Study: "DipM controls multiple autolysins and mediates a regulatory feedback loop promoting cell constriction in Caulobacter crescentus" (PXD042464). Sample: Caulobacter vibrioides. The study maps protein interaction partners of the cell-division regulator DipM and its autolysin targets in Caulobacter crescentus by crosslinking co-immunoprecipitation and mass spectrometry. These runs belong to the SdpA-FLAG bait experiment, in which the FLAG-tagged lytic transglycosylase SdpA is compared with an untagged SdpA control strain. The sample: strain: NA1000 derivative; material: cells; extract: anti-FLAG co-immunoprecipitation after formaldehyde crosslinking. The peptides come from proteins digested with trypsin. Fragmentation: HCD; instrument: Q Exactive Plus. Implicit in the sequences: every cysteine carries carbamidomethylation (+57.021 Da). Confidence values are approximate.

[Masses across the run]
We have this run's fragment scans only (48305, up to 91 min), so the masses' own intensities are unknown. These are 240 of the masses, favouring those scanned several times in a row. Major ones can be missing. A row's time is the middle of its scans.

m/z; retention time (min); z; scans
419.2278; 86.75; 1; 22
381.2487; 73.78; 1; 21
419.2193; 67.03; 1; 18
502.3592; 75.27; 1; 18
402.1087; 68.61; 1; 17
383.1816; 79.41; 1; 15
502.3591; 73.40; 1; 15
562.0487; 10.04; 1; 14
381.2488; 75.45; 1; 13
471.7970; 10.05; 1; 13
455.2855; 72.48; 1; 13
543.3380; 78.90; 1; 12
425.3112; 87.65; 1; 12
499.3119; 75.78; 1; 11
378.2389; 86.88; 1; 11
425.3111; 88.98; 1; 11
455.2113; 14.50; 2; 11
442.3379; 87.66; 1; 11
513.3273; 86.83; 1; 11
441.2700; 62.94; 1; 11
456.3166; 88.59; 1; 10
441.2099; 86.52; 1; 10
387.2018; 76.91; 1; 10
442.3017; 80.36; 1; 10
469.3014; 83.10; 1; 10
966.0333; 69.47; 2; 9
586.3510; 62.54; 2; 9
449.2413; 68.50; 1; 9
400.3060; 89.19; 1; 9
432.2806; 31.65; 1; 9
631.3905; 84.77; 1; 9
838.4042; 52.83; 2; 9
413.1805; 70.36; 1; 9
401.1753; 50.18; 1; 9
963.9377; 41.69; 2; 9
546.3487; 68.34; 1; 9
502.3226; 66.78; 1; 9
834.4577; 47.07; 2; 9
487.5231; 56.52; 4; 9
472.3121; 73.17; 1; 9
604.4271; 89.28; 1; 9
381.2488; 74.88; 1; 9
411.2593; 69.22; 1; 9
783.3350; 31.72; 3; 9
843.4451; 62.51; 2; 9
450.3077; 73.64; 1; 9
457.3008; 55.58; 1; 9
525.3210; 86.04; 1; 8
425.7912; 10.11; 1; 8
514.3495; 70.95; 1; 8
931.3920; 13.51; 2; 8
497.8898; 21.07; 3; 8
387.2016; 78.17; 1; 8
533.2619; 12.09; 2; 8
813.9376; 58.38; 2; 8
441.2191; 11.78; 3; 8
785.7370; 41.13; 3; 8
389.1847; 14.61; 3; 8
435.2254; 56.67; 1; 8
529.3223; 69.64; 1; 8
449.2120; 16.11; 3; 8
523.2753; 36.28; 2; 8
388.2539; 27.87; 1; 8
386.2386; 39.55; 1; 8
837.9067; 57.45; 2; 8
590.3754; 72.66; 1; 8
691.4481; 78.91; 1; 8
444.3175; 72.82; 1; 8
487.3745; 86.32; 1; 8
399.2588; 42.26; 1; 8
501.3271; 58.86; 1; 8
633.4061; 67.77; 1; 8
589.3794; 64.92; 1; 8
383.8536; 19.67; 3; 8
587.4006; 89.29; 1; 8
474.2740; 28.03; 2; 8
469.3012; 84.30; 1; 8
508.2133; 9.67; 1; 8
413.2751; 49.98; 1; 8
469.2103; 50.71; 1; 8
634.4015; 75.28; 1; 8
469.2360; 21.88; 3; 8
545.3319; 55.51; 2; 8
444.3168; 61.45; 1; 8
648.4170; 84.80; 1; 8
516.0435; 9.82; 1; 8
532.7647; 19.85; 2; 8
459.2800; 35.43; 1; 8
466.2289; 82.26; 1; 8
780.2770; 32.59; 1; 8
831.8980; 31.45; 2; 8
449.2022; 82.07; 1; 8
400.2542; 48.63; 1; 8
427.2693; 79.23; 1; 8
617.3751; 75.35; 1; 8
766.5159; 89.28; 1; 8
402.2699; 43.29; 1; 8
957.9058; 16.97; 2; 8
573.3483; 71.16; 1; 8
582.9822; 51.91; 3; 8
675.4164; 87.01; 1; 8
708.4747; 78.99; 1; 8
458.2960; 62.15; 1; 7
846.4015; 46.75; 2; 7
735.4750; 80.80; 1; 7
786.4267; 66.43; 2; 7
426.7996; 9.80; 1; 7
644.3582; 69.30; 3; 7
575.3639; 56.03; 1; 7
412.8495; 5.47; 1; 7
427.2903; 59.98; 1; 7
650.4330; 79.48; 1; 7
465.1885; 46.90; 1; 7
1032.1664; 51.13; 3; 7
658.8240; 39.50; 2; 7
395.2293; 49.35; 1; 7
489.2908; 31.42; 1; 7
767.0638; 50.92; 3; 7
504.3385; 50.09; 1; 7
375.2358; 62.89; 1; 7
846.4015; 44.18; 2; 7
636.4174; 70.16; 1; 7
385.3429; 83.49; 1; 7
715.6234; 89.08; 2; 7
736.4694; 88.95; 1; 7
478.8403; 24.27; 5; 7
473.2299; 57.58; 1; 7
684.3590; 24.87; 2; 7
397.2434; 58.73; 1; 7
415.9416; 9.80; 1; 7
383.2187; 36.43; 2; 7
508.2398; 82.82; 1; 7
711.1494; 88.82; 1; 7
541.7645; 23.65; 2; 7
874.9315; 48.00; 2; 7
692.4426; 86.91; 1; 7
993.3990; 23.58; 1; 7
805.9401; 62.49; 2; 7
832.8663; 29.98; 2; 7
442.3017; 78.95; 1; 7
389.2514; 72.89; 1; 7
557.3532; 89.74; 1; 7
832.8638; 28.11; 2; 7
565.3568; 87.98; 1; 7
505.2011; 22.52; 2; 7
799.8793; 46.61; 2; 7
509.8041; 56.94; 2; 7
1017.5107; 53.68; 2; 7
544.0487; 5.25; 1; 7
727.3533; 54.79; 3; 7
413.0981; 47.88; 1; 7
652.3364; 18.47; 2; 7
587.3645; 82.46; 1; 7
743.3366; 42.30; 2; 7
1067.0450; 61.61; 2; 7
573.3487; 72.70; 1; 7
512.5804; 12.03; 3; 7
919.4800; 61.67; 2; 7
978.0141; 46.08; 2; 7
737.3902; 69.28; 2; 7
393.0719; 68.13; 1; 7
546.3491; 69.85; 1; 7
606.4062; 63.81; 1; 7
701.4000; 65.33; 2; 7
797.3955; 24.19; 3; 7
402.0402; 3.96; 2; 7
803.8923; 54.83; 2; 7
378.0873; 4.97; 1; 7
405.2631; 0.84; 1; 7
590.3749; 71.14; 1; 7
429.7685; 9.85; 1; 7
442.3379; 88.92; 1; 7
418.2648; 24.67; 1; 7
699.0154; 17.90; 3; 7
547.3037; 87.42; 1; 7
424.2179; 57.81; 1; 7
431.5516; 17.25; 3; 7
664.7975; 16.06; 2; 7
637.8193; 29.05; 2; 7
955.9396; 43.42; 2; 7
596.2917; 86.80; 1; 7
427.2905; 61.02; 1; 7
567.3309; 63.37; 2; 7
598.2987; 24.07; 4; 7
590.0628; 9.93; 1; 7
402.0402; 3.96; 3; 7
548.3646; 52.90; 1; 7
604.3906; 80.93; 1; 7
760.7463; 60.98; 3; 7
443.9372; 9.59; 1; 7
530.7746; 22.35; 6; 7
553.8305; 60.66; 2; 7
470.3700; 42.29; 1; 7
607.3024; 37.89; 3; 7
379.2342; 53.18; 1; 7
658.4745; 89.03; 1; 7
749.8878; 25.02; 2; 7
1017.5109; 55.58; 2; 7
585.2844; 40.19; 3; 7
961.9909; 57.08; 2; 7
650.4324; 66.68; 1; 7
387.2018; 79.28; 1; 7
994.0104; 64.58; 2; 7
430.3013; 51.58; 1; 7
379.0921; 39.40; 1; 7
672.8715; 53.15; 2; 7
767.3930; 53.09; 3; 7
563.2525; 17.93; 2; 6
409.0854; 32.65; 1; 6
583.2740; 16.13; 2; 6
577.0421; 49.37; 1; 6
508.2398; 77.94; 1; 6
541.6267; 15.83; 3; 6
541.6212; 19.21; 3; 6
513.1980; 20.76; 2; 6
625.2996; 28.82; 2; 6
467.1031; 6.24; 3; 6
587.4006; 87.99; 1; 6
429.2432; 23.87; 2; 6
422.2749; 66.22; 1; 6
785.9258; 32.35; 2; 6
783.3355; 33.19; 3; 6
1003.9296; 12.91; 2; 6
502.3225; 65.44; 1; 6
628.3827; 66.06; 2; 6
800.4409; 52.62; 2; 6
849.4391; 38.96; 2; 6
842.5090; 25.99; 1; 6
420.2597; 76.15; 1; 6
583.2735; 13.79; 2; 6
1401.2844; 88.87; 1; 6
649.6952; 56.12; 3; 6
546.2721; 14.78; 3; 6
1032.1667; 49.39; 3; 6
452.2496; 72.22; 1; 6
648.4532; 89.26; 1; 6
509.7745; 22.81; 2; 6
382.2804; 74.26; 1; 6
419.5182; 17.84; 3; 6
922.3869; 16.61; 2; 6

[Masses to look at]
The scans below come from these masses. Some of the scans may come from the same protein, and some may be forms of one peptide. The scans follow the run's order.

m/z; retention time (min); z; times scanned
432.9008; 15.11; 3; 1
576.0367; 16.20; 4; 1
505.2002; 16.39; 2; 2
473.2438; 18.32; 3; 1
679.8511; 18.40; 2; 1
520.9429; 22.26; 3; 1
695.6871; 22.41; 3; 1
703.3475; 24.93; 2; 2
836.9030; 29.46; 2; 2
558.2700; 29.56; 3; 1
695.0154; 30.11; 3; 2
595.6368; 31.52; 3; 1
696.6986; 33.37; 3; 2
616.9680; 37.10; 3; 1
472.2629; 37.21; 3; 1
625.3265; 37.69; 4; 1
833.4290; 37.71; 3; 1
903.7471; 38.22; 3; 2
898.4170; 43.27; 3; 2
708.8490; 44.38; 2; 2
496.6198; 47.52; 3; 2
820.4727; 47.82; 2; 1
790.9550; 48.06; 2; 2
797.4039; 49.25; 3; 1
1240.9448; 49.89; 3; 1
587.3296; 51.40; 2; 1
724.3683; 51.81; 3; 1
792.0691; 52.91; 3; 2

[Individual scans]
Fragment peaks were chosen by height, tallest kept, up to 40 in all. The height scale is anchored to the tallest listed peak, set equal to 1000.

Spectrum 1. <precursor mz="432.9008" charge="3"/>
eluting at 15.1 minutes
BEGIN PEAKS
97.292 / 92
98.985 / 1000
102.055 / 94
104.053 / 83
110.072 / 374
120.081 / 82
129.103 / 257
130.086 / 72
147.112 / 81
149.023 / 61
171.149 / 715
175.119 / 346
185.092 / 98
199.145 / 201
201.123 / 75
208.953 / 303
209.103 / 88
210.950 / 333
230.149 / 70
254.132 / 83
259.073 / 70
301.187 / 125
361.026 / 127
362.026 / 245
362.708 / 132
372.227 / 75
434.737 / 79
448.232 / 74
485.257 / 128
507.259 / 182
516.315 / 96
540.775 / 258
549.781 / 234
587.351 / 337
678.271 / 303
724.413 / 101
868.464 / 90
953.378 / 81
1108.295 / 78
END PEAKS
Fragment assignments: {"y1 +R": 175.12, "y4 +ELV": 516.32, "y5 +A": 587.35, "y6 +H": 724.41, "y6++": 362.71, "y8 +GS": 868.46, "y8++": 434.74, "y9++ +T": 485.26, "y10++ +E": 549.78, "b2 +VV": 199.15, "y10-H2O++": 540.78, "a2": 171.15, "internal-HA": 209.10, "immonium E": 102.06, "immonium H": 110.07}
What it could be:
1. VVETGSHAELVR, high, 99%
From: Phospholipid-lipopolysaccharide ABC transporter (CCNA_00307, A0A0H3C504)

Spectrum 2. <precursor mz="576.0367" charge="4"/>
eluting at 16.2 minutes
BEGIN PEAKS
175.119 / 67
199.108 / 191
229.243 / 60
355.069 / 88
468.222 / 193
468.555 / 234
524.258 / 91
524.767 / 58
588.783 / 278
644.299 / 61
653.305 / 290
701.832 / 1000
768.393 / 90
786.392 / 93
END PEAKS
Fragment assignments: {"y1 +R": 175.12, "y10++": 524.26, "y11++ +E": 588.78, "y12++ +E": 653.31, "y13++ +P": 701.83, "y13+++": 468.22, "b8": 786.39, "y12-H2O++": 644.30, "b8-H2O": 768.39, "internal-TP": 199.11, "y13+++ isotope": 468.56}
What it could be:
1. SPSKTPSTIPEESETGVEGGRR, fairly high, 90%
From: LacI-family transcriptional regulator (CCNA_01556, A0A0H3C7Q7)

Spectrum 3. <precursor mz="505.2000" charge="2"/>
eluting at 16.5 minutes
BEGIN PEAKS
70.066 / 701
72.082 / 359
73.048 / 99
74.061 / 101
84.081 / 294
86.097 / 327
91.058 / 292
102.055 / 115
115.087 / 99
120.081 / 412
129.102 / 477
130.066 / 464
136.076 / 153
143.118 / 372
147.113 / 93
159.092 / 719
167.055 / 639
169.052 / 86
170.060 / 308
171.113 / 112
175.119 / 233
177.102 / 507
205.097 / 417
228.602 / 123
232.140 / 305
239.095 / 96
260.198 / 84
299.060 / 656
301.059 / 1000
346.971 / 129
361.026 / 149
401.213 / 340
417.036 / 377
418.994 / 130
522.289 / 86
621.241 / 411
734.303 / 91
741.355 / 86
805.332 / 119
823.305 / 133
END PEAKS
Fragment assignments: no ion series assigned
What it could be: no confident match

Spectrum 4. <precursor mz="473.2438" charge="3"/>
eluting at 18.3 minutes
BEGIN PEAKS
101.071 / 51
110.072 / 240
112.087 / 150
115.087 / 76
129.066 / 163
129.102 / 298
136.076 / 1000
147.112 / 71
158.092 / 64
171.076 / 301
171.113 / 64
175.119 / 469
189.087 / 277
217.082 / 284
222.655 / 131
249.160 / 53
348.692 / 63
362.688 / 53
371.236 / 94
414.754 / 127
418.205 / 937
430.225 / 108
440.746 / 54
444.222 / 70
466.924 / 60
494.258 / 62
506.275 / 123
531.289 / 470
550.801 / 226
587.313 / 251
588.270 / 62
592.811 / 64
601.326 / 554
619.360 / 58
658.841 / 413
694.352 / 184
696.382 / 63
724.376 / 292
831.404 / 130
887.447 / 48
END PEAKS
Fragment assignments: {"y1 +R": 175.12, "y4 +GGE": 418.21, "y5 +I": 531.29, "y6 +Y": 694.35, "y7 +H": 831.40, "y8++ +R": 494.26, "y9++ +L": 550.80, "y10++ +T": 601.33, "y11++ +D": 658.84, "b2 +TD": 217.08, "b5 +TLR": 587.31, "b6 +H": 724.38, "b6++": 362.69, "b7 +Y": 887.45, "b7++": 444.22, "y1-NH3": 158.09, "y10-NH3++": 592.81, "a2": 189.09, "a6": 696.38, "internal-IG": 171.11, "immonium H": 110.07, "immonium R-NH3": 112.09, "immonium Y": 136.08}
What it could be:
1. TDTLRHYIGGER, high, 99%
From: Alpha-ketoglutaric semialdehyde dehydrogenase xylA (xylA, A0A0H3C801)

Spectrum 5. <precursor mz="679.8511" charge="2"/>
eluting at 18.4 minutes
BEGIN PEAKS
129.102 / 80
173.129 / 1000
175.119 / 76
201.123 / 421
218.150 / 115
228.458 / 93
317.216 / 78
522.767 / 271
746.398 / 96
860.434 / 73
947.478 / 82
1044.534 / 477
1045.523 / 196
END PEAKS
Fragment assignments: {"y2 +AK": 218.15, "y3 +V": 317.22, "y7": 746.40, "y8 +N": 860.43, "y9 +S": 947.48, "y10 +P": 1044.53, "y10++": 522.77, "b2 +SL": 201.12, "y1-H2O": 129.10, "a2": 173.13}
What it could be:
1. SLNPSNTNDVVAK, high, 99%
From: Alpha-ketoglutaric semialdehyde dehydrogenase xylA (xylA, A0A0H3C801)

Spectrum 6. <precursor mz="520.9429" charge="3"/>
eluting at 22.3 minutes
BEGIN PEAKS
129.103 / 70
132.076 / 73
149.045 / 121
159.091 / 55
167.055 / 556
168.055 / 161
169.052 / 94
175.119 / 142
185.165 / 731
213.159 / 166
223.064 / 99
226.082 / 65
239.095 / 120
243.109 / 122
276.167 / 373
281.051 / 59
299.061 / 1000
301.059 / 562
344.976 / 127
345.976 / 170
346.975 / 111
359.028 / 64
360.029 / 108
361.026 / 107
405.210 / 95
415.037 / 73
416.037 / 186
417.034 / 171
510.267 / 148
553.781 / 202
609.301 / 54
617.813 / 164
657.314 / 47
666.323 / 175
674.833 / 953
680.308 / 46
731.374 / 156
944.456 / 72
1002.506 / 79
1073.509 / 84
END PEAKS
Fragment assignments: {"y1 +R": 175.12, "y2 +T": 276.17, "y3 +E": 405.21, "y8++": 510.27, "y9++ +S": 553.78, "y10++ +Q": 617.81, "y11++ +N": 674.83, "y12++ +I": 731.37, "b2 +VI": 213.16, "y8-NH3": 1002.51, "y10-NH3++": 609.30, "y11-NH3++": 666.32, "a2": 185.17, "internal-NQ": 243.11}
What it could be:
1. VINQSPFVRDETR, high, 99%
From: LacI-family transcriptional regulator (CCNA_01556, A0A0H3C7Q7)

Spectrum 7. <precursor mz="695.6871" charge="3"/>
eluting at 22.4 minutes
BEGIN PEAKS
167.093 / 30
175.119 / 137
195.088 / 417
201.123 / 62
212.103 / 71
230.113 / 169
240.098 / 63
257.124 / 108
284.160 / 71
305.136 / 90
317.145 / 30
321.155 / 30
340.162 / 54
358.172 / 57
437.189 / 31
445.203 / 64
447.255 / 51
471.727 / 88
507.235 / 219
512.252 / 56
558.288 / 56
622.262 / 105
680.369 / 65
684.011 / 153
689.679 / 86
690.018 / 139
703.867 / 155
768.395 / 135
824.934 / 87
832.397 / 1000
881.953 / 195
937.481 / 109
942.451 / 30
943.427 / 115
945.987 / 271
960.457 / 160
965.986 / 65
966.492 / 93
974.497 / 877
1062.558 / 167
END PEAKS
Fragment assignments: {"y1 +R": 175.12, "y5": 680.37, "y9": 1062.56, "y12++ +STR": 703.87, "y13++ +E": 768.40, "y14++ +L": 824.93, "y15++ +N": 881.95, "y16++ +Q": 945.99, "y17++ +G": 974.50, "b2 +HG": 195.09, "b4 +QN": 437.19, "b6++ +LE": 340.16, "b9++ +STR": 512.25, "y2-NH3": 321.16, "y16-NH3++": 937.48, "y17-NH3++": 965.99, "b3-H2O": 305.14, "a2": 167.09, "parent-H2O+++": 689.68, "parent-NH3+++": 690.02, "internal-QT-H2O": 212.10, "internal-QT": 230.11, "y17-NH3++ isotope": 966.49}
What it could be:
1. HGQNLESTRPGVEIQTYR, high, 99%
From: Alpha-ketoglutaric semialdehyde dehydrogenase xylA (xylA, A0A0H3C801)

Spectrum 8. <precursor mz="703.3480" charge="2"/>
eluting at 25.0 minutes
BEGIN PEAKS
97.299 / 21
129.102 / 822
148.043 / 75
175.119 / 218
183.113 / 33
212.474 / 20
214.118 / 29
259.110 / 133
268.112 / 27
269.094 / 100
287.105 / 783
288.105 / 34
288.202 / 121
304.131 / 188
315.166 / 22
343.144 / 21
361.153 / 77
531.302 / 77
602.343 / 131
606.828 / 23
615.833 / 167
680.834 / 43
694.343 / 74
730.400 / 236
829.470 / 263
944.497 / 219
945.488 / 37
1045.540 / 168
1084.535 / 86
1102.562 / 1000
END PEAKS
Fragment assignments: no ion series assigned
What it could be: unidentified

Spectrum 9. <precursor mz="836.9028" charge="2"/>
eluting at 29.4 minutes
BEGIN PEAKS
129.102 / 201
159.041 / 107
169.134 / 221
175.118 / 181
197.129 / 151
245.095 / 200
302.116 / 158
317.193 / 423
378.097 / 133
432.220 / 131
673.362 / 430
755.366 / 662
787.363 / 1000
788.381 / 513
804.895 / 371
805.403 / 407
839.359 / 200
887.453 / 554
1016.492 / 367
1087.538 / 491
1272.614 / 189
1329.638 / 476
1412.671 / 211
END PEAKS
Fragment assignments: {"y1 +R": 175.12, "y3 +AA": 317.19, "y4 +D": 432.22, "y7 +AAV": 673.36, "y8 +D": 788.38, "y9 +V": 887.45, "y10 +E": 1016.49, "y11 +A": 1087.54, "y13 +GQ": 1272.61, "y14 +G": 1329.64, "y16++ +PM[Oxidation]": 787.36, "b2 +VP": 197.13, "y15-CH4SO": 1412.67, "y16-CH4SO++": 755.37, "a2": 169.13, "internal-PM[Oxidation]": 245.10, "internal-PM[Oxidation]G": 302.12}
What it could be:
1. VPM[Oxidation]GGQAEVDAAVDAAR, high, 99%
From: Alpha-ketoglutaric semialdehyde dehydrogenase xylA (xylA, A0A0H3C801)

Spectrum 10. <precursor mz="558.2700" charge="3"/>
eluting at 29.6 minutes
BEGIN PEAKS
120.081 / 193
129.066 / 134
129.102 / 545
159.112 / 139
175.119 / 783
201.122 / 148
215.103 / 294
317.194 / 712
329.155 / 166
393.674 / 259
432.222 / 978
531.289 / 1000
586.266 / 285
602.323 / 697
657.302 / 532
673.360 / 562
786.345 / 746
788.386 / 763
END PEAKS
Same neutral mass as scan 9, at another charge and at about the same time. The peaks in common include that scan's y1, y3, y4, y7 and y8.
Fragment assignments: {"y1 +R": 175.12, "y3 +AA": 317.19, "y4 +D": 432.22, "y5 +V": 531.29, "y6 +A": 602.32, "y7 +A": 673.36, "y8 +D": 788.39, "b6": 586.27, "b7 +A": 657.30, "b8 +E": 786.35, "internal-VD": 215.10}
What it could be:
1. VPM[Oxidation]GGQAEVDAAVDAAR, fairly high, 95%
From: Alpha-ketoglutaric semialdehyde dehydrogenase xylA (xylA, A0A0H3C801)

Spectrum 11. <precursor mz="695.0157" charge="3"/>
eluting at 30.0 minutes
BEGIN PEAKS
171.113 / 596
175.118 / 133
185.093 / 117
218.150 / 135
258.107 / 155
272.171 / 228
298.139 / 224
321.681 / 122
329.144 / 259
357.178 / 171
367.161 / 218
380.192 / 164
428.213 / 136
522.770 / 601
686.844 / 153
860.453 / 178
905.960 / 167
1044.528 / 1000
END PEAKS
Compared with scan 5, the neutral mass is about 724.34 Da heavier. The peaks in common include that scan's y2, y8, y10 and y10++.
Fragment assignments: {"y2 +AK": 218.15, "y8": 860.45, "y10 +PS": 1044.53, "y10++": 522.77, "b2 +VA": 171.11, "b4 +AD": 357.18, "b5 +A": 428.21, "internal-PS": 185.09, "internal-AAD": 258.11, "internal-PAE": 298.14, "internal-NDV": 329.14}
What it could be:
1. VAADAPAESLNPSNTNDVVAK, fairly high, 90%
From: Alpha-ketoglutaric semialdehyde dehydrogenase xylA (xylA, A0A0H3C801)

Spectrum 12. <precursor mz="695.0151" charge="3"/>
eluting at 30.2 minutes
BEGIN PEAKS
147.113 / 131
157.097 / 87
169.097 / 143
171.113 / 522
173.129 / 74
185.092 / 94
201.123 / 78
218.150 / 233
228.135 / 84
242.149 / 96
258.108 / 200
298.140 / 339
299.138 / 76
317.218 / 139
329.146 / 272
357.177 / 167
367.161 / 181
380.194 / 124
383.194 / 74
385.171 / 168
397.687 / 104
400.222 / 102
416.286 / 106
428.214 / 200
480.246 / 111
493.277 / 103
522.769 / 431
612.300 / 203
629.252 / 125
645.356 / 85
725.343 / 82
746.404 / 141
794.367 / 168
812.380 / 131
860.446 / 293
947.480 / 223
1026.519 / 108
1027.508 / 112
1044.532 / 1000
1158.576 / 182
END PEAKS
The same precursor as scan 11 and at about the same time. Shared peaks include that scan's b2, b4, b5, y2, y8, y10 and y10++.
Fragment assignments: {"y1 +K": 147.11, "y2 +A": 218.15, "y3 +V": 317.22, "y4 +V": 416.29, "y6 +ND": 645.36, "y7 +T": 746.40, "y8 +N": 860.45, "y9 +S": 947.48, "y10 +P": 1044.53, "y10++": 522.77, "y11 +N": 1158.58, "b2 +VA": 171.11, "b3 +A": 242.15, "b4 +D": 357.18, "b5 +A": 428.21, "b8 +PAE": 725.34, "b9 +S": 812.38, "y2-NH3": 201.12, "y10-H2O": 1026.52, "y10-NH3": 1027.51, "b9-H2O": 794.37, "internal-PS-CO": 157.10, "internal-AP": 169.10, "internal-PS": 185.09, "internal-LN": 228.14, "internal-AAD": 258.11, "internal-PAE": 298.14, "internal-NDV": 329.15, "internal-PAES": 385.17, "internal-PAESLN": 612.30, "internal-PSNTND": 629.25}
What it could be:
1. VAADAPAESLNPSNTNDVVAK, high, 99%
From: Alpha-ketoglutaric semialdehyde dehydrogenase xylA (xylA, A0A0H3C801)

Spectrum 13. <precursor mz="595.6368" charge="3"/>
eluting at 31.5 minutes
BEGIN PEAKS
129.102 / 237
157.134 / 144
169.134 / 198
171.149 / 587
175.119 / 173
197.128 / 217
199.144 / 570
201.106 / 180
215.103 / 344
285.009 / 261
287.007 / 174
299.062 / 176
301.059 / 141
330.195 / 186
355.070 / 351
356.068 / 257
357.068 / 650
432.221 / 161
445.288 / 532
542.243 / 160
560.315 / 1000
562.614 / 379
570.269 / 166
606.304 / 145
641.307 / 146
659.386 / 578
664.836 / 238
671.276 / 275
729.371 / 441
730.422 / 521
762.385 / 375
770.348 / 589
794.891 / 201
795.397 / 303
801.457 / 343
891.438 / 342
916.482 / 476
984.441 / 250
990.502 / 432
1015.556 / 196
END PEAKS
Fragment assignments: {"y4": 445.29, "y5 +D": 560.32, "y6 +V": 659.39, "y6++": 330.20, "y7 +A": 730.42, "y8 +A": 801.46, "y9 +D": 916.48, "y10 +V": 1015.56, "y15++": 729.37, "y16++ +M": 794.89, "y17+++ +P": 562.61, "b2 +VP": 197.13, "b6": 570.27, "b7 +A": 641.31, "b8 +E": 770.35, "b10 +VD": 984.44, "y1-H2O": 129.10, "a2": 169.13, "internal-VD": 215.10, "y16++ isotope": 795.40}
What it could be:
1. VPMGGQAEVDAAVDAARK, high, 99%
From: Alpha-ketoglutaric semialdehyde dehydrogenase xylA (xylA, A0A0H3C801)

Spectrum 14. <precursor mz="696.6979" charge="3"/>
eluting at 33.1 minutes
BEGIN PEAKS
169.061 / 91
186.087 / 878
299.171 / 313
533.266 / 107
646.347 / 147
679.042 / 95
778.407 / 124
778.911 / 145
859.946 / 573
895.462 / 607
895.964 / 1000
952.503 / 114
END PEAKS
Fragment assignments: {"y6": 646.35, "y16++": 859.95, "y17++ +A": 895.46, "b2 +AN": 186.09, "b3 +I": 299.17, "b5 +AY": 533.27, "b15++": 778.41, "b2-NH3": 169.06, "b15++ isotope": 778.91, "y17++ isotope": 895.96}
What it could be:
1. ANIAYARPGASQLEIEAASR, fairly high, 90%
From: Phospholipid-lipopolysaccharide ABC transporter (CCNA_00307, A0A0H3C504)

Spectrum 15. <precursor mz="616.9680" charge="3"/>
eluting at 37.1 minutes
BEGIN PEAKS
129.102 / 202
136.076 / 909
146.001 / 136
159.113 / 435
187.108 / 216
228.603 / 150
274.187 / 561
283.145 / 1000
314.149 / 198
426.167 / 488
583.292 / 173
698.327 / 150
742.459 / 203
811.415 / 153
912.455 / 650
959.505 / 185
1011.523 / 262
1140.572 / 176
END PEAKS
Fragment assignments: {"y2 +VR": 274.19, "y5 +GHD": 583.29, "y6 +D": 698.33, "y8 +TI": 912.46, "y9 +V": 1011.52, "b3 +FYD": 426.17, "a2": 283.15, "immonium Y": 136.08}
What it could be:
1. FYDVNAGAVTIDGHDVR, fairly high, 90%
From: Phospholipid-lipopolysaccharide ABC transporter (CCNA_00307, A0A0H3C504)

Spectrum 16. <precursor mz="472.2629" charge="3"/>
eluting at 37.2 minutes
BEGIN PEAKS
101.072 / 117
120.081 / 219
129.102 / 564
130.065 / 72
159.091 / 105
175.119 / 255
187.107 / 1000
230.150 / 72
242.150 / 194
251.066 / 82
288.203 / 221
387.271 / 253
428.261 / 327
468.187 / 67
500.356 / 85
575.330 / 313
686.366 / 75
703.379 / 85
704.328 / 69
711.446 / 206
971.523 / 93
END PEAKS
Fragment assignments: {"y1 +R": 175.12, "y2 +I": 288.20, "y3 +V": 387.27, "y4 +L": 500.36, "y6 +PN": 711.45, "b6": 704.33, "a2": 187.11, "internal-TK": 230.15}
What it could be:
1. DVTKMEPNLVIR, high, 99%
From: LacI-family transcriptional regulator (CCNA_01556, A0A0H3C7Q7)

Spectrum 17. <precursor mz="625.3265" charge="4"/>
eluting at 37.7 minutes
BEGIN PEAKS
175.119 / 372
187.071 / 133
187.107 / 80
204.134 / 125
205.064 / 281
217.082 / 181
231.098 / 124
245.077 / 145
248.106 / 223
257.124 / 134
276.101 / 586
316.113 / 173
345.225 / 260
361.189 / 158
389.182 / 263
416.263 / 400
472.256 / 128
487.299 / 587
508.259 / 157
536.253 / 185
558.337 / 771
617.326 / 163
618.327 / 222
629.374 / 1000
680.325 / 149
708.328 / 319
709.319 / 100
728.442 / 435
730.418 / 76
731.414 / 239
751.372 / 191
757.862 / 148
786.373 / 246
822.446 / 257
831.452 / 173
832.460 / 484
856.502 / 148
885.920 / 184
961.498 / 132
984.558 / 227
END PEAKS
Fragment assignments: {"y1 +R": 175.12, "y3 +VA": 345.23, "y4 +A": 416.26, "y5 +A": 487.30, "y6 +A": 558.34, "y7 +A": 629.37, "y8 +V": 728.44, "y9 +Q": 856.50, "y11 +GA": 984.56, "b7": 751.37, "b14++": 708.33, "b15++ +V": 757.86, "b16++ +G": 786.37, "b18++ +AQ": 885.92, "internal-VS": 187.11, "internal-GAQ": 257.12}
What it could be:
1. HKDVDGVSFTGSQGVGAQVAAAAVAR, fairly high, 90%
From: Alpha-ketoglutaric semialdehyde dehydrogenase xylA (xylA, A0A0H3C801)

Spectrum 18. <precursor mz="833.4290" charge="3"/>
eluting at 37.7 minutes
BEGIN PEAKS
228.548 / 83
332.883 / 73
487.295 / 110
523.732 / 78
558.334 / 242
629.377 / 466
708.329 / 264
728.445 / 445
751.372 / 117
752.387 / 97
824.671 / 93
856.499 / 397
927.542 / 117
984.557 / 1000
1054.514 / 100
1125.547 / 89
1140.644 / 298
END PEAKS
Same neutral mass as scan 17, in a different charge state and at about the same time. Shared peaks include scan 17's b7, b14++, y5, y6, y7, y8, y9 and y11.
Fragment assignments: {"y5": 487.30, "y6 +A": 558.33, "y7 +A": 629.38, "y8 +V": 728.45, "y9 +Q": 856.50, "y10 +A": 927.54, "y11 +G": 984.56, "y13 +GV": 1140.64, "b7": 751.37, "b14++": 708.33}
What it could be:
1. HKDVDGVSFTGSQGVGAQVAAAAVAR, fairly high, 90%
From: Alpha-ketoglutaric semialdehyde dehydrogenase xylA (xylA, A0A0H3C801)

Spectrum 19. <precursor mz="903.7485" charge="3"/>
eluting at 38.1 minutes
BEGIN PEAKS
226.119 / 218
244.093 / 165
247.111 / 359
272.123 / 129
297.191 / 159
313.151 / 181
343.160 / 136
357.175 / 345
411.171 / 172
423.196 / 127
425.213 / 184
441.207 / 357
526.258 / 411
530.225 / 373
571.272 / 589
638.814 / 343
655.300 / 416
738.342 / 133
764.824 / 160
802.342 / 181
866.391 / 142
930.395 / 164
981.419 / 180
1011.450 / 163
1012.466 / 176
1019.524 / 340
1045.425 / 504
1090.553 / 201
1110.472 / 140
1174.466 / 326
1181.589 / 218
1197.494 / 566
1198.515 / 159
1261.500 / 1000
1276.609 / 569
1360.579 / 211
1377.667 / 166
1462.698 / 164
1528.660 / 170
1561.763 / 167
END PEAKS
Fragment assignments: {"y3 +SYR": 425.21, "y4 +T": 526.26, "y5 +E": 655.30, "y6 +M[Oxidation]": 802.34, "y7 +Q": 930.40, "y8 +D": 1045.43, "y9 +E": 1174.47, "y10 +S": 1261.50, "y11 +V": 1360.58, "y13 +PA": 1528.66, "y13++": 764.82, "b3 +VGD": 272.12, "b4 +A": 343.16, "b6 +LD": 571.27, "b12": 1181.59, "y6-CH4SO": 738.34, "y8-CH4SO": 981.42, "y9-CH4SO": 1110.47, "y10-CH4SO": 1197.49, "y18-H2O++": 1012.47, "b9-NH3": 866.39, "internal-GPA": 226.12, "internal-DQ": 244.09, "internal-PNT": 313.15, "internal-GDAL": 357.18, "internal-PNTQ": 441.21}
What it could be:
1. VGDALDPNTQIGPAVSEDQM[Oxidation]ETSYR, high, 99%
From: Alpha-ketoglutaric semialdehyde dehydrogenase xylA (xylA, A0A0H3C801)

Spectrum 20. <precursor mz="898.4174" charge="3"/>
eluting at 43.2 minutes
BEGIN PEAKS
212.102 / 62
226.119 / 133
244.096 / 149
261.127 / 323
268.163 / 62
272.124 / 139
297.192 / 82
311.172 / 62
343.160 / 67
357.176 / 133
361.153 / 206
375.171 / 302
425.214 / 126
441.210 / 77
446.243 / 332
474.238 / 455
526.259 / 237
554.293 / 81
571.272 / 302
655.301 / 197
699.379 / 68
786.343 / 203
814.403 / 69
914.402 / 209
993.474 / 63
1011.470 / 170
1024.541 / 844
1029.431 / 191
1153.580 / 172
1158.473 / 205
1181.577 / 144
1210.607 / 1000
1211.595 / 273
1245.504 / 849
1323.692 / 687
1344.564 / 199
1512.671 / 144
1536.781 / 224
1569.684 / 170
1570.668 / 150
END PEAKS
Compared with scan 19, this peptide measures about 15.99 Da lighter. The peaks in common include scan 19's b3, b4, b6, b12, y3, y4 and y5. Moved by the same mass: that scan's y6 to 786.34, y7 to 914.40, y8 to 1029.43, y9 to 1158.47, y10 to 1245.50.
Fragment assignments: {"y3 +SYR": 425.21, "y4 +T": 526.26, "y5 +E": 655.30, "y6 +M": 786.34, "y7 +Q": 914.40, "y8 +D": 1029.43, "y9 +E": 1158.47, "y10 +S": 1245.50, "y11 +V": 1344.56, "y13 +PA": 1512.67, "y14 +G": 1569.68, "b3 +VGD": 272.12, "b4 +A": 343.16, "b6 +LD": 571.27, "b10": 1011.47, "b12 +IG": 1181.58, "internal-GPA": 226.12, "internal-IGP": 268.16, "internal-GDAL": 357.18, "internal-PNTQ": 441.21, "internal-PNTQI": 554.29}
What it could be:
1. VGDALDPNTQIGPAVSEDQMETSYR, high, 99%
From: Alpha-ketoglutaric semialdehyde dehydrogenase xylA (xylA, A0A0H3C801)
Looks chimeric with: IM[Oxidation]NVIGEPIDEQGPIR, charge 2, m/z 898.96; its peaks: b2 261.13, b3 375.17, b4 474.24, y6 699.38, y7 814.40, y9 1024.54, y10 1153.58, y11 1210.61, y12 1323.69

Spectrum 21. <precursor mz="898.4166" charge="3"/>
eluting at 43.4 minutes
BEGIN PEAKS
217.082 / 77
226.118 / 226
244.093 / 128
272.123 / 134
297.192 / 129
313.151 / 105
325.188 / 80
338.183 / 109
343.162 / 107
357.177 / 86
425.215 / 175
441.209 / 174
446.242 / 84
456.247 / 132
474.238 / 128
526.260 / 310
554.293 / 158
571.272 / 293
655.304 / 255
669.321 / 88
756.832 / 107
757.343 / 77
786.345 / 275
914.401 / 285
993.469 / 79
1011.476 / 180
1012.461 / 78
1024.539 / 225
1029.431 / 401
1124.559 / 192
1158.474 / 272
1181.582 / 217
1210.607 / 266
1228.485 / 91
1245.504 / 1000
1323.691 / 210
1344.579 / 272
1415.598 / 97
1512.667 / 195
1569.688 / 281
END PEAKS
Same precursor as scan 20 and at about the same time. Recurring here: that scan's y6, y7, y8, y9, y10, y11, y13 and y14.
Fragment assignments: {"y2 +YR": 338.18, "y3 +S": 425.22, "y4 +T": 526.26, "y5 +E": 655.30, "y6 +M": 786.35, "y7 +Q": 914.40, "y8 +D": 1029.43, "y9 +E": 1158.47, "y10 +S": 1245.50, "y11 +V": 1344.58, "y12 +A": 1415.60, "y13 +P": 1512.67, "y13++": 756.83, "y14 +G": 1569.69, "b3 +VGD": 272.12, "b4 +A": 343.16, "b5 +L": 456.25, "b6 +D": 571.27, "b10": 1011.48, "b11 +I": 1124.56, "b12 +G": 1181.58, "y10-NH3": 1228.49, "b10-H2O": 993.47, "internal-SE": 217.08, "internal-GPA": 226.12, "internal-DQ": 244.09, "internal-PNT": 313.15, "internal-GPAV": 325.19, "internal-GDAL": 357.18, "internal-PNTQ": 441.21, "internal-PNTQI": 554.29}
What it could be:
1. VGDALDPNTQIGPAVSEDQMETSYR, high, 99%
From: Alpha-ketoglutaric semialdehyde dehydrogenase xylA (xylA, A0A0H3C801)
Looks chimeric with: IM[Oxidation]NVIGEPIDEQGPIR, charge 2, m/z 898.96; its peaks: b4 474.24, y9 1024.54, y11 1210.61, y12 1323.69

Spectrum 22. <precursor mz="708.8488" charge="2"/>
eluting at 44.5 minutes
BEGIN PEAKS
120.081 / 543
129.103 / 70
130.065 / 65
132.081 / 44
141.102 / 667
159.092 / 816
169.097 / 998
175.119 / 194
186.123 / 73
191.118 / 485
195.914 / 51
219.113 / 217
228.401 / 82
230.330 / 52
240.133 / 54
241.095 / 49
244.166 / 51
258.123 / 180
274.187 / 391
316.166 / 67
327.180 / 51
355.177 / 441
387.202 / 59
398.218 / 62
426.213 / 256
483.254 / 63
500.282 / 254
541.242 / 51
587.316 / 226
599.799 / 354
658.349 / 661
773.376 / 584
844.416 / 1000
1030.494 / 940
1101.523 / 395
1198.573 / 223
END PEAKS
Fragment assignments: {"y1 +R": 175.12, "y2 +V": 274.19, "y4 +PE": 500.28, "y5 +S": 587.32, "y6 +A": 658.35, "y7 +D": 773.38, "y8 +A": 844.42, "y9 +W": 1030.49, "y10 +A": 1101.52, "y11 +P": 1198.57, "y11++": 599.80, "b2 +AF": 219.11, "b3 +P": 316.17, "b4 +A": 387.20, "y4-NH3": 483.25, "a2": 191.12, "internal-PA-CO": 141.10, "internal-PA": 169.10, "internal-AW": 258.12, "internal-PAW": 355.18, "internal-PAWA": 426.21, "internal-PAWAD": 541.24, "immonium F": 120.08, "immonium W": 159.09}
What it could be:
1. AFPAWADASPEVR, high, 99%
From: Alpha-ketoglutaric semialdehyde dehydrogenase xylA (xylA, A0A0H3C801)

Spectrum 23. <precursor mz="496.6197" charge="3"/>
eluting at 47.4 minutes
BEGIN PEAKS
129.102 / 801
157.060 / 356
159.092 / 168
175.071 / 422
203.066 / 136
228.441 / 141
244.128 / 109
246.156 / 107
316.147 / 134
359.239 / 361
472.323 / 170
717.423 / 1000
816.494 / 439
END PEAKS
Fragment assignments: {"y2 +AR": 246.16, "y3 +I": 359.24, "y4 +I": 472.32, "y7 +GST": 717.42, "y8 +V": 816.49, "b2 +SD": 203.07, "b3 +L": 316.15, "a2": 175.07, "internal-DK": 244.13}
What it could be:
1. SDLLDKVGSTIIAR, high, 99%
From: Alpha-ketoglutaric semialdehyde dehydrogenase xylA (xylA, A0A0H3C801)

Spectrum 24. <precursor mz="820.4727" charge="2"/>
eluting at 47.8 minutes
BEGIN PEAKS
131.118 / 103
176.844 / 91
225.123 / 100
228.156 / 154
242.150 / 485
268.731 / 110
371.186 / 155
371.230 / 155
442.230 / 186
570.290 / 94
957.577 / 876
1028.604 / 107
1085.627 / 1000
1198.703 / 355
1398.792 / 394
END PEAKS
Fragment assignments: {"y9": 957.58, "y10 +A": 1028.60, "y11 +G": 1085.63, "y12 +I": 1198.70, "y14 +AE": 1398.79, "b2 +LQ": 242.15, "b4 +AE": 442.23, "b2-NH3": 225.12}
What it could be:
1. LQAEIGAPIVTTVATR, fairly high, 90%
From: Ferrous iron transport protein B (CCNA_00749, A0A0H3C5G5)

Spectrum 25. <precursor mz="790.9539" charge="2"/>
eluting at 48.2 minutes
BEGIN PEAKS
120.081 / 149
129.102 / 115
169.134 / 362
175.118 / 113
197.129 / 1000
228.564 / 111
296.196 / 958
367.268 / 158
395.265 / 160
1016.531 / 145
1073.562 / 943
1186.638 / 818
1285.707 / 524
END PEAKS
Fragment assignments: {"y1 +R": 175.12, "y9": 1016.53, "y10 +G": 1073.56, "y11 +L": 1186.64, "y12 +V": 1285.71, "b2 +VP": 197.13, "b3 +V": 296.20, "b4 +V": 395.27, "a2": 169.13, "a4": 367.27}
What it could be:
1. VPVVLGSANEVEVIR, fairly high, 90%
From: Fructose-1,6-bisphosphatase class 1 (fbp, Q9A8G9)

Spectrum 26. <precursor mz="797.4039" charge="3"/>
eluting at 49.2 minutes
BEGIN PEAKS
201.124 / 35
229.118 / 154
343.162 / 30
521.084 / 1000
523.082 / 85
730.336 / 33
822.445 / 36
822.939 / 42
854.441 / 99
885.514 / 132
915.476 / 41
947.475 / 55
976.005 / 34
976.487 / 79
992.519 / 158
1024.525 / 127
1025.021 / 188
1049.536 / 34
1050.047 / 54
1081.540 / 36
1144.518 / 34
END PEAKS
Fragment assignments: {"y15++": 854.44, "y16++ +W": 947.48, "y17++ +G": 976.01, "y18++ +P": 1024.53, "y19++ +N": 1081.54, "b2 +LD": 229.12, "b3 +N": 343.16, "y15-CH4SO++": 822.45, "y18-CH4SO++": 992.52, "a2": 201.12, "y18++ isotope": 1025.02}
What it could be:
1. LDNPGWYVRPTLIADTQAGM[Oxidation]R, fairly high, 90%
From: Alpha-ketoglutaric semialdehyde dehydrogenase xylA (xylA, A0A0H3C801)

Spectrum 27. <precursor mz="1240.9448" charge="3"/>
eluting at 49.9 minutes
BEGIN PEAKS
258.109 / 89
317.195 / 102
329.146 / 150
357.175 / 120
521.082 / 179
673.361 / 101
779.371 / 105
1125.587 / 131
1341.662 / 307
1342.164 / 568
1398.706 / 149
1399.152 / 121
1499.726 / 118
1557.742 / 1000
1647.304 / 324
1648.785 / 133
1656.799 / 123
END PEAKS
Fragment assignments: {"y3 +AAR": 317.20, "y7": 673.36, "y16": 1557.74, "y16++": 779.37, "y17 +V": 1656.80, "y27++": 1341.66, "y28++ +N": 1398.71, "y33++": 1647.30, "b4": 357.18, "internal-AAD": 258.11, "internal-NDV": 329.15, "y27++ isotope": 1342.16}
What it could be:
1. VAADAPAESLNPSNTNDVVAKVPMGGQAEVDAAVDAAR, low, 60%
From: Alpha-ketoglutaric semialdehyde dehydrogenase xylA (xylA, A0A0H3C801), if the peptide is right

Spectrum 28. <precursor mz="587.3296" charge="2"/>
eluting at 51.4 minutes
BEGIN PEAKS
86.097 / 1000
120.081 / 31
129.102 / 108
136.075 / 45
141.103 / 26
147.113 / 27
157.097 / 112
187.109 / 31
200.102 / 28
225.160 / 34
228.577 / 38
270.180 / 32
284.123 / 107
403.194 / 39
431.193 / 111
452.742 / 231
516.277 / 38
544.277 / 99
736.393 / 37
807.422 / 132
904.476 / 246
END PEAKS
Fragment assignments: {"y1 +K": 147.11, "y6": 736.39, "y7 +A": 807.42, "y8 +P": 904.48, "y8++": 452.74, "b2 +GV": 157.10, "b3 +I": 270.18, "a2": 129.10, "internal-PAD": 284.12, "internal-PADF": 431.19, "internal-PADFI": 544.28, "immonium L/I": 86.10, "immonium F": 120.08}
What it could be:
1. GVIPADFIVDK, high, 99%
From: DUF885 domain-containing protein (CCNA_03148, A0A0H3CAV8)

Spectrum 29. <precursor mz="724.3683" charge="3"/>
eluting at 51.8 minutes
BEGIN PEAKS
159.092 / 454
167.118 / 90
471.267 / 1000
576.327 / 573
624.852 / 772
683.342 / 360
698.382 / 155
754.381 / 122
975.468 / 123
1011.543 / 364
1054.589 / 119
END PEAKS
Fragment assignments: {"y4": 471.27, "y6 +PD": 683.34, "y7 +A": 754.38, "b6": 698.38, "b9 +IAE": 1011.54, "immonium W": 159.09}
What it could be:
1. ERIEAVIAEWGYAPDPQAR, fairly high, 90%
From: LacI-family transcriptional regulator (CCNA_01556, A0A0H3C7Q7)

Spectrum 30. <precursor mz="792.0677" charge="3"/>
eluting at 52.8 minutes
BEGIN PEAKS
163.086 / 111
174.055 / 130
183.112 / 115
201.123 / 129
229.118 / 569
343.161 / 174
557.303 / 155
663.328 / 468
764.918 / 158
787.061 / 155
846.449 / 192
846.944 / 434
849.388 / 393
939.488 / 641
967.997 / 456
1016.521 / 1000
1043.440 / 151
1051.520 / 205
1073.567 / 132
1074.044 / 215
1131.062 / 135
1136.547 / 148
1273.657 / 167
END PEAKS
Relative to scan 26, this peptide measures about 16.01 Da lighter. Shared peaks include that scan's b2 and b3. Shifted by that mass, divided by the ion's charge: that scan's y15++ to 846.45, y16++ to 939.49, y17++ to 968.00, y18++ to 1016.52.
Fragment assignments: {"y6": 663.33, "y8 +AD": 849.39, "y12": 1273.66, "y14++ +VR": 764.92, "y15++ +Y": 846.45, "y16++ +W": 939.49, "y17++ +G": 968.00, "y18++ +P": 1016.52, "y20++ +DN": 1131.06, "b2 +LD": 229.12, "b3 +N": 343.16, "a2": 201.12}
What it could be:
1. LDNPGWYVRPTLIADTQAGMR, high, 99%
From: Alpha-ketoglutaric semialdehyde dehydrogenase xylA (xylA, A0A0H3C801)

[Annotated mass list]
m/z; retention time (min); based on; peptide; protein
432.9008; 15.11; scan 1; VVETGSHAELVR; Phospholipid-lipopolysaccharide ABC transporter (A0A0H3C504)
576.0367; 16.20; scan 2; SPSKTPSTIPEESETGVEGGRR; LacI-family transcriptional regulator (A0A0H3C7Q7)
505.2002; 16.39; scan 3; unlabelled; -
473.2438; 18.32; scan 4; TDTLRHYIGGER; xylA
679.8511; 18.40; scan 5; SLNPSNTNDVVAK; xylA
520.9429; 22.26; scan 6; VINQSPFVRDETR; LacI-family transcriptional regulator (A0A0H3C7Q7)
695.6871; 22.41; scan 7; HGQNLESTRPGVEIQTYR; xylA
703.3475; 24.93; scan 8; unlabelled; -
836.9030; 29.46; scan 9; VPM[Oxidation]GGQAEVDAAVDAAR; xylA
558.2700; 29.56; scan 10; VPM[Oxidation]GGQAEVDAAVDAAR; xylA
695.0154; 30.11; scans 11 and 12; VAADAPAESLNPSNTNDVVAK; xylA
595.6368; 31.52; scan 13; VPMGGQAEVDAAVDAARK; xylA
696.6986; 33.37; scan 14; ANIAYARPGASQLEIEAASR; Phospholipid-lipopolysaccharide ABC transporter (A0A0H3C504)
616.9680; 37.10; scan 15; FYDVNAGAVTIDGHDVR; Phospholipid-lipopolysaccharide ABC transporter (A0A0H3C504)
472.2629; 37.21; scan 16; DVTKMEPNLVIR; LacI-family transcriptional regulator (A0A0H3C7Q7)
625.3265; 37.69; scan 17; HKDVDGVSFTGSQGVGAQVAAAAVAR; xylA
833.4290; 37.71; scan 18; HKDVDGVSFTGSQGVGAQVAAAAVAR; xylA
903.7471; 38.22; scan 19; VGDALDPNTQIGPAVSEDQM[Oxidation]ETSYR; xylA
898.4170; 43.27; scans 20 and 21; VGDALDPNTQIGPAVSEDQMETSYR; xylA
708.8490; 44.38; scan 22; AFPAWADASPEVR; xylA
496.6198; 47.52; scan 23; SDLLDKVGSTIIAR; xylA
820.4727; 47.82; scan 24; LQAEIGAPIVTTVATR; Ferrous iron transport protein B (A0A0H3C5G5)
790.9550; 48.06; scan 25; VPVVLGSANEVEVIR; fbp
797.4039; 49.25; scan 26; LDNPGWYVRPTLIADTQAGM[Oxidation]R; xylA
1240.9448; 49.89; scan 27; VAADAPAESLNPSNTNDVVAKVPMGGQAEVDAAVDAAR (uncertain); xylA, if the peptide is right
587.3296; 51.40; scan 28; GVIPADFIVDK; DUF885 domain-containing protein (A0A0H3CAV8)
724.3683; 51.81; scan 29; ERIEAVIAEWGYAPDPQAR; LacI-family transcriptional regulator (A0A0H3C7Q7)
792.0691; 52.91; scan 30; LDNPGWYVRPTLIADTQAGMR; xylA

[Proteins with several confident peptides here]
- Scans 1, 14 and 15: 3 peptides of Phospholipid-lipopolysaccharide ABC transporter (CCNA_00307, A0A0H3C504). These scans cover residues 406-422, 449-468 and 569-580 of its 607 residues.
- Scans 2, 6, 16 and 29: 4 peptides of LacI-family transcriptional regulator (CCNA_01556, A0A0H3C7Q7). These scans cover residues 2-23, 44-75 and 338-349 of its 357 residues.
- Scans 4, 5, 7, 9, 10, 11, 12, 13, 17, 18, 19, 20, 21, 22, 23, 26 and 30: 11 peptides of Alpha-ketoglutaric semialdehyde dehydrogenase xylA (xylA, A0A0H3C801). These scans cover residues 2-79, 120-137, 215-240, 310-334 and 355-375 of its 478 residues. Scan 27 may belong here too.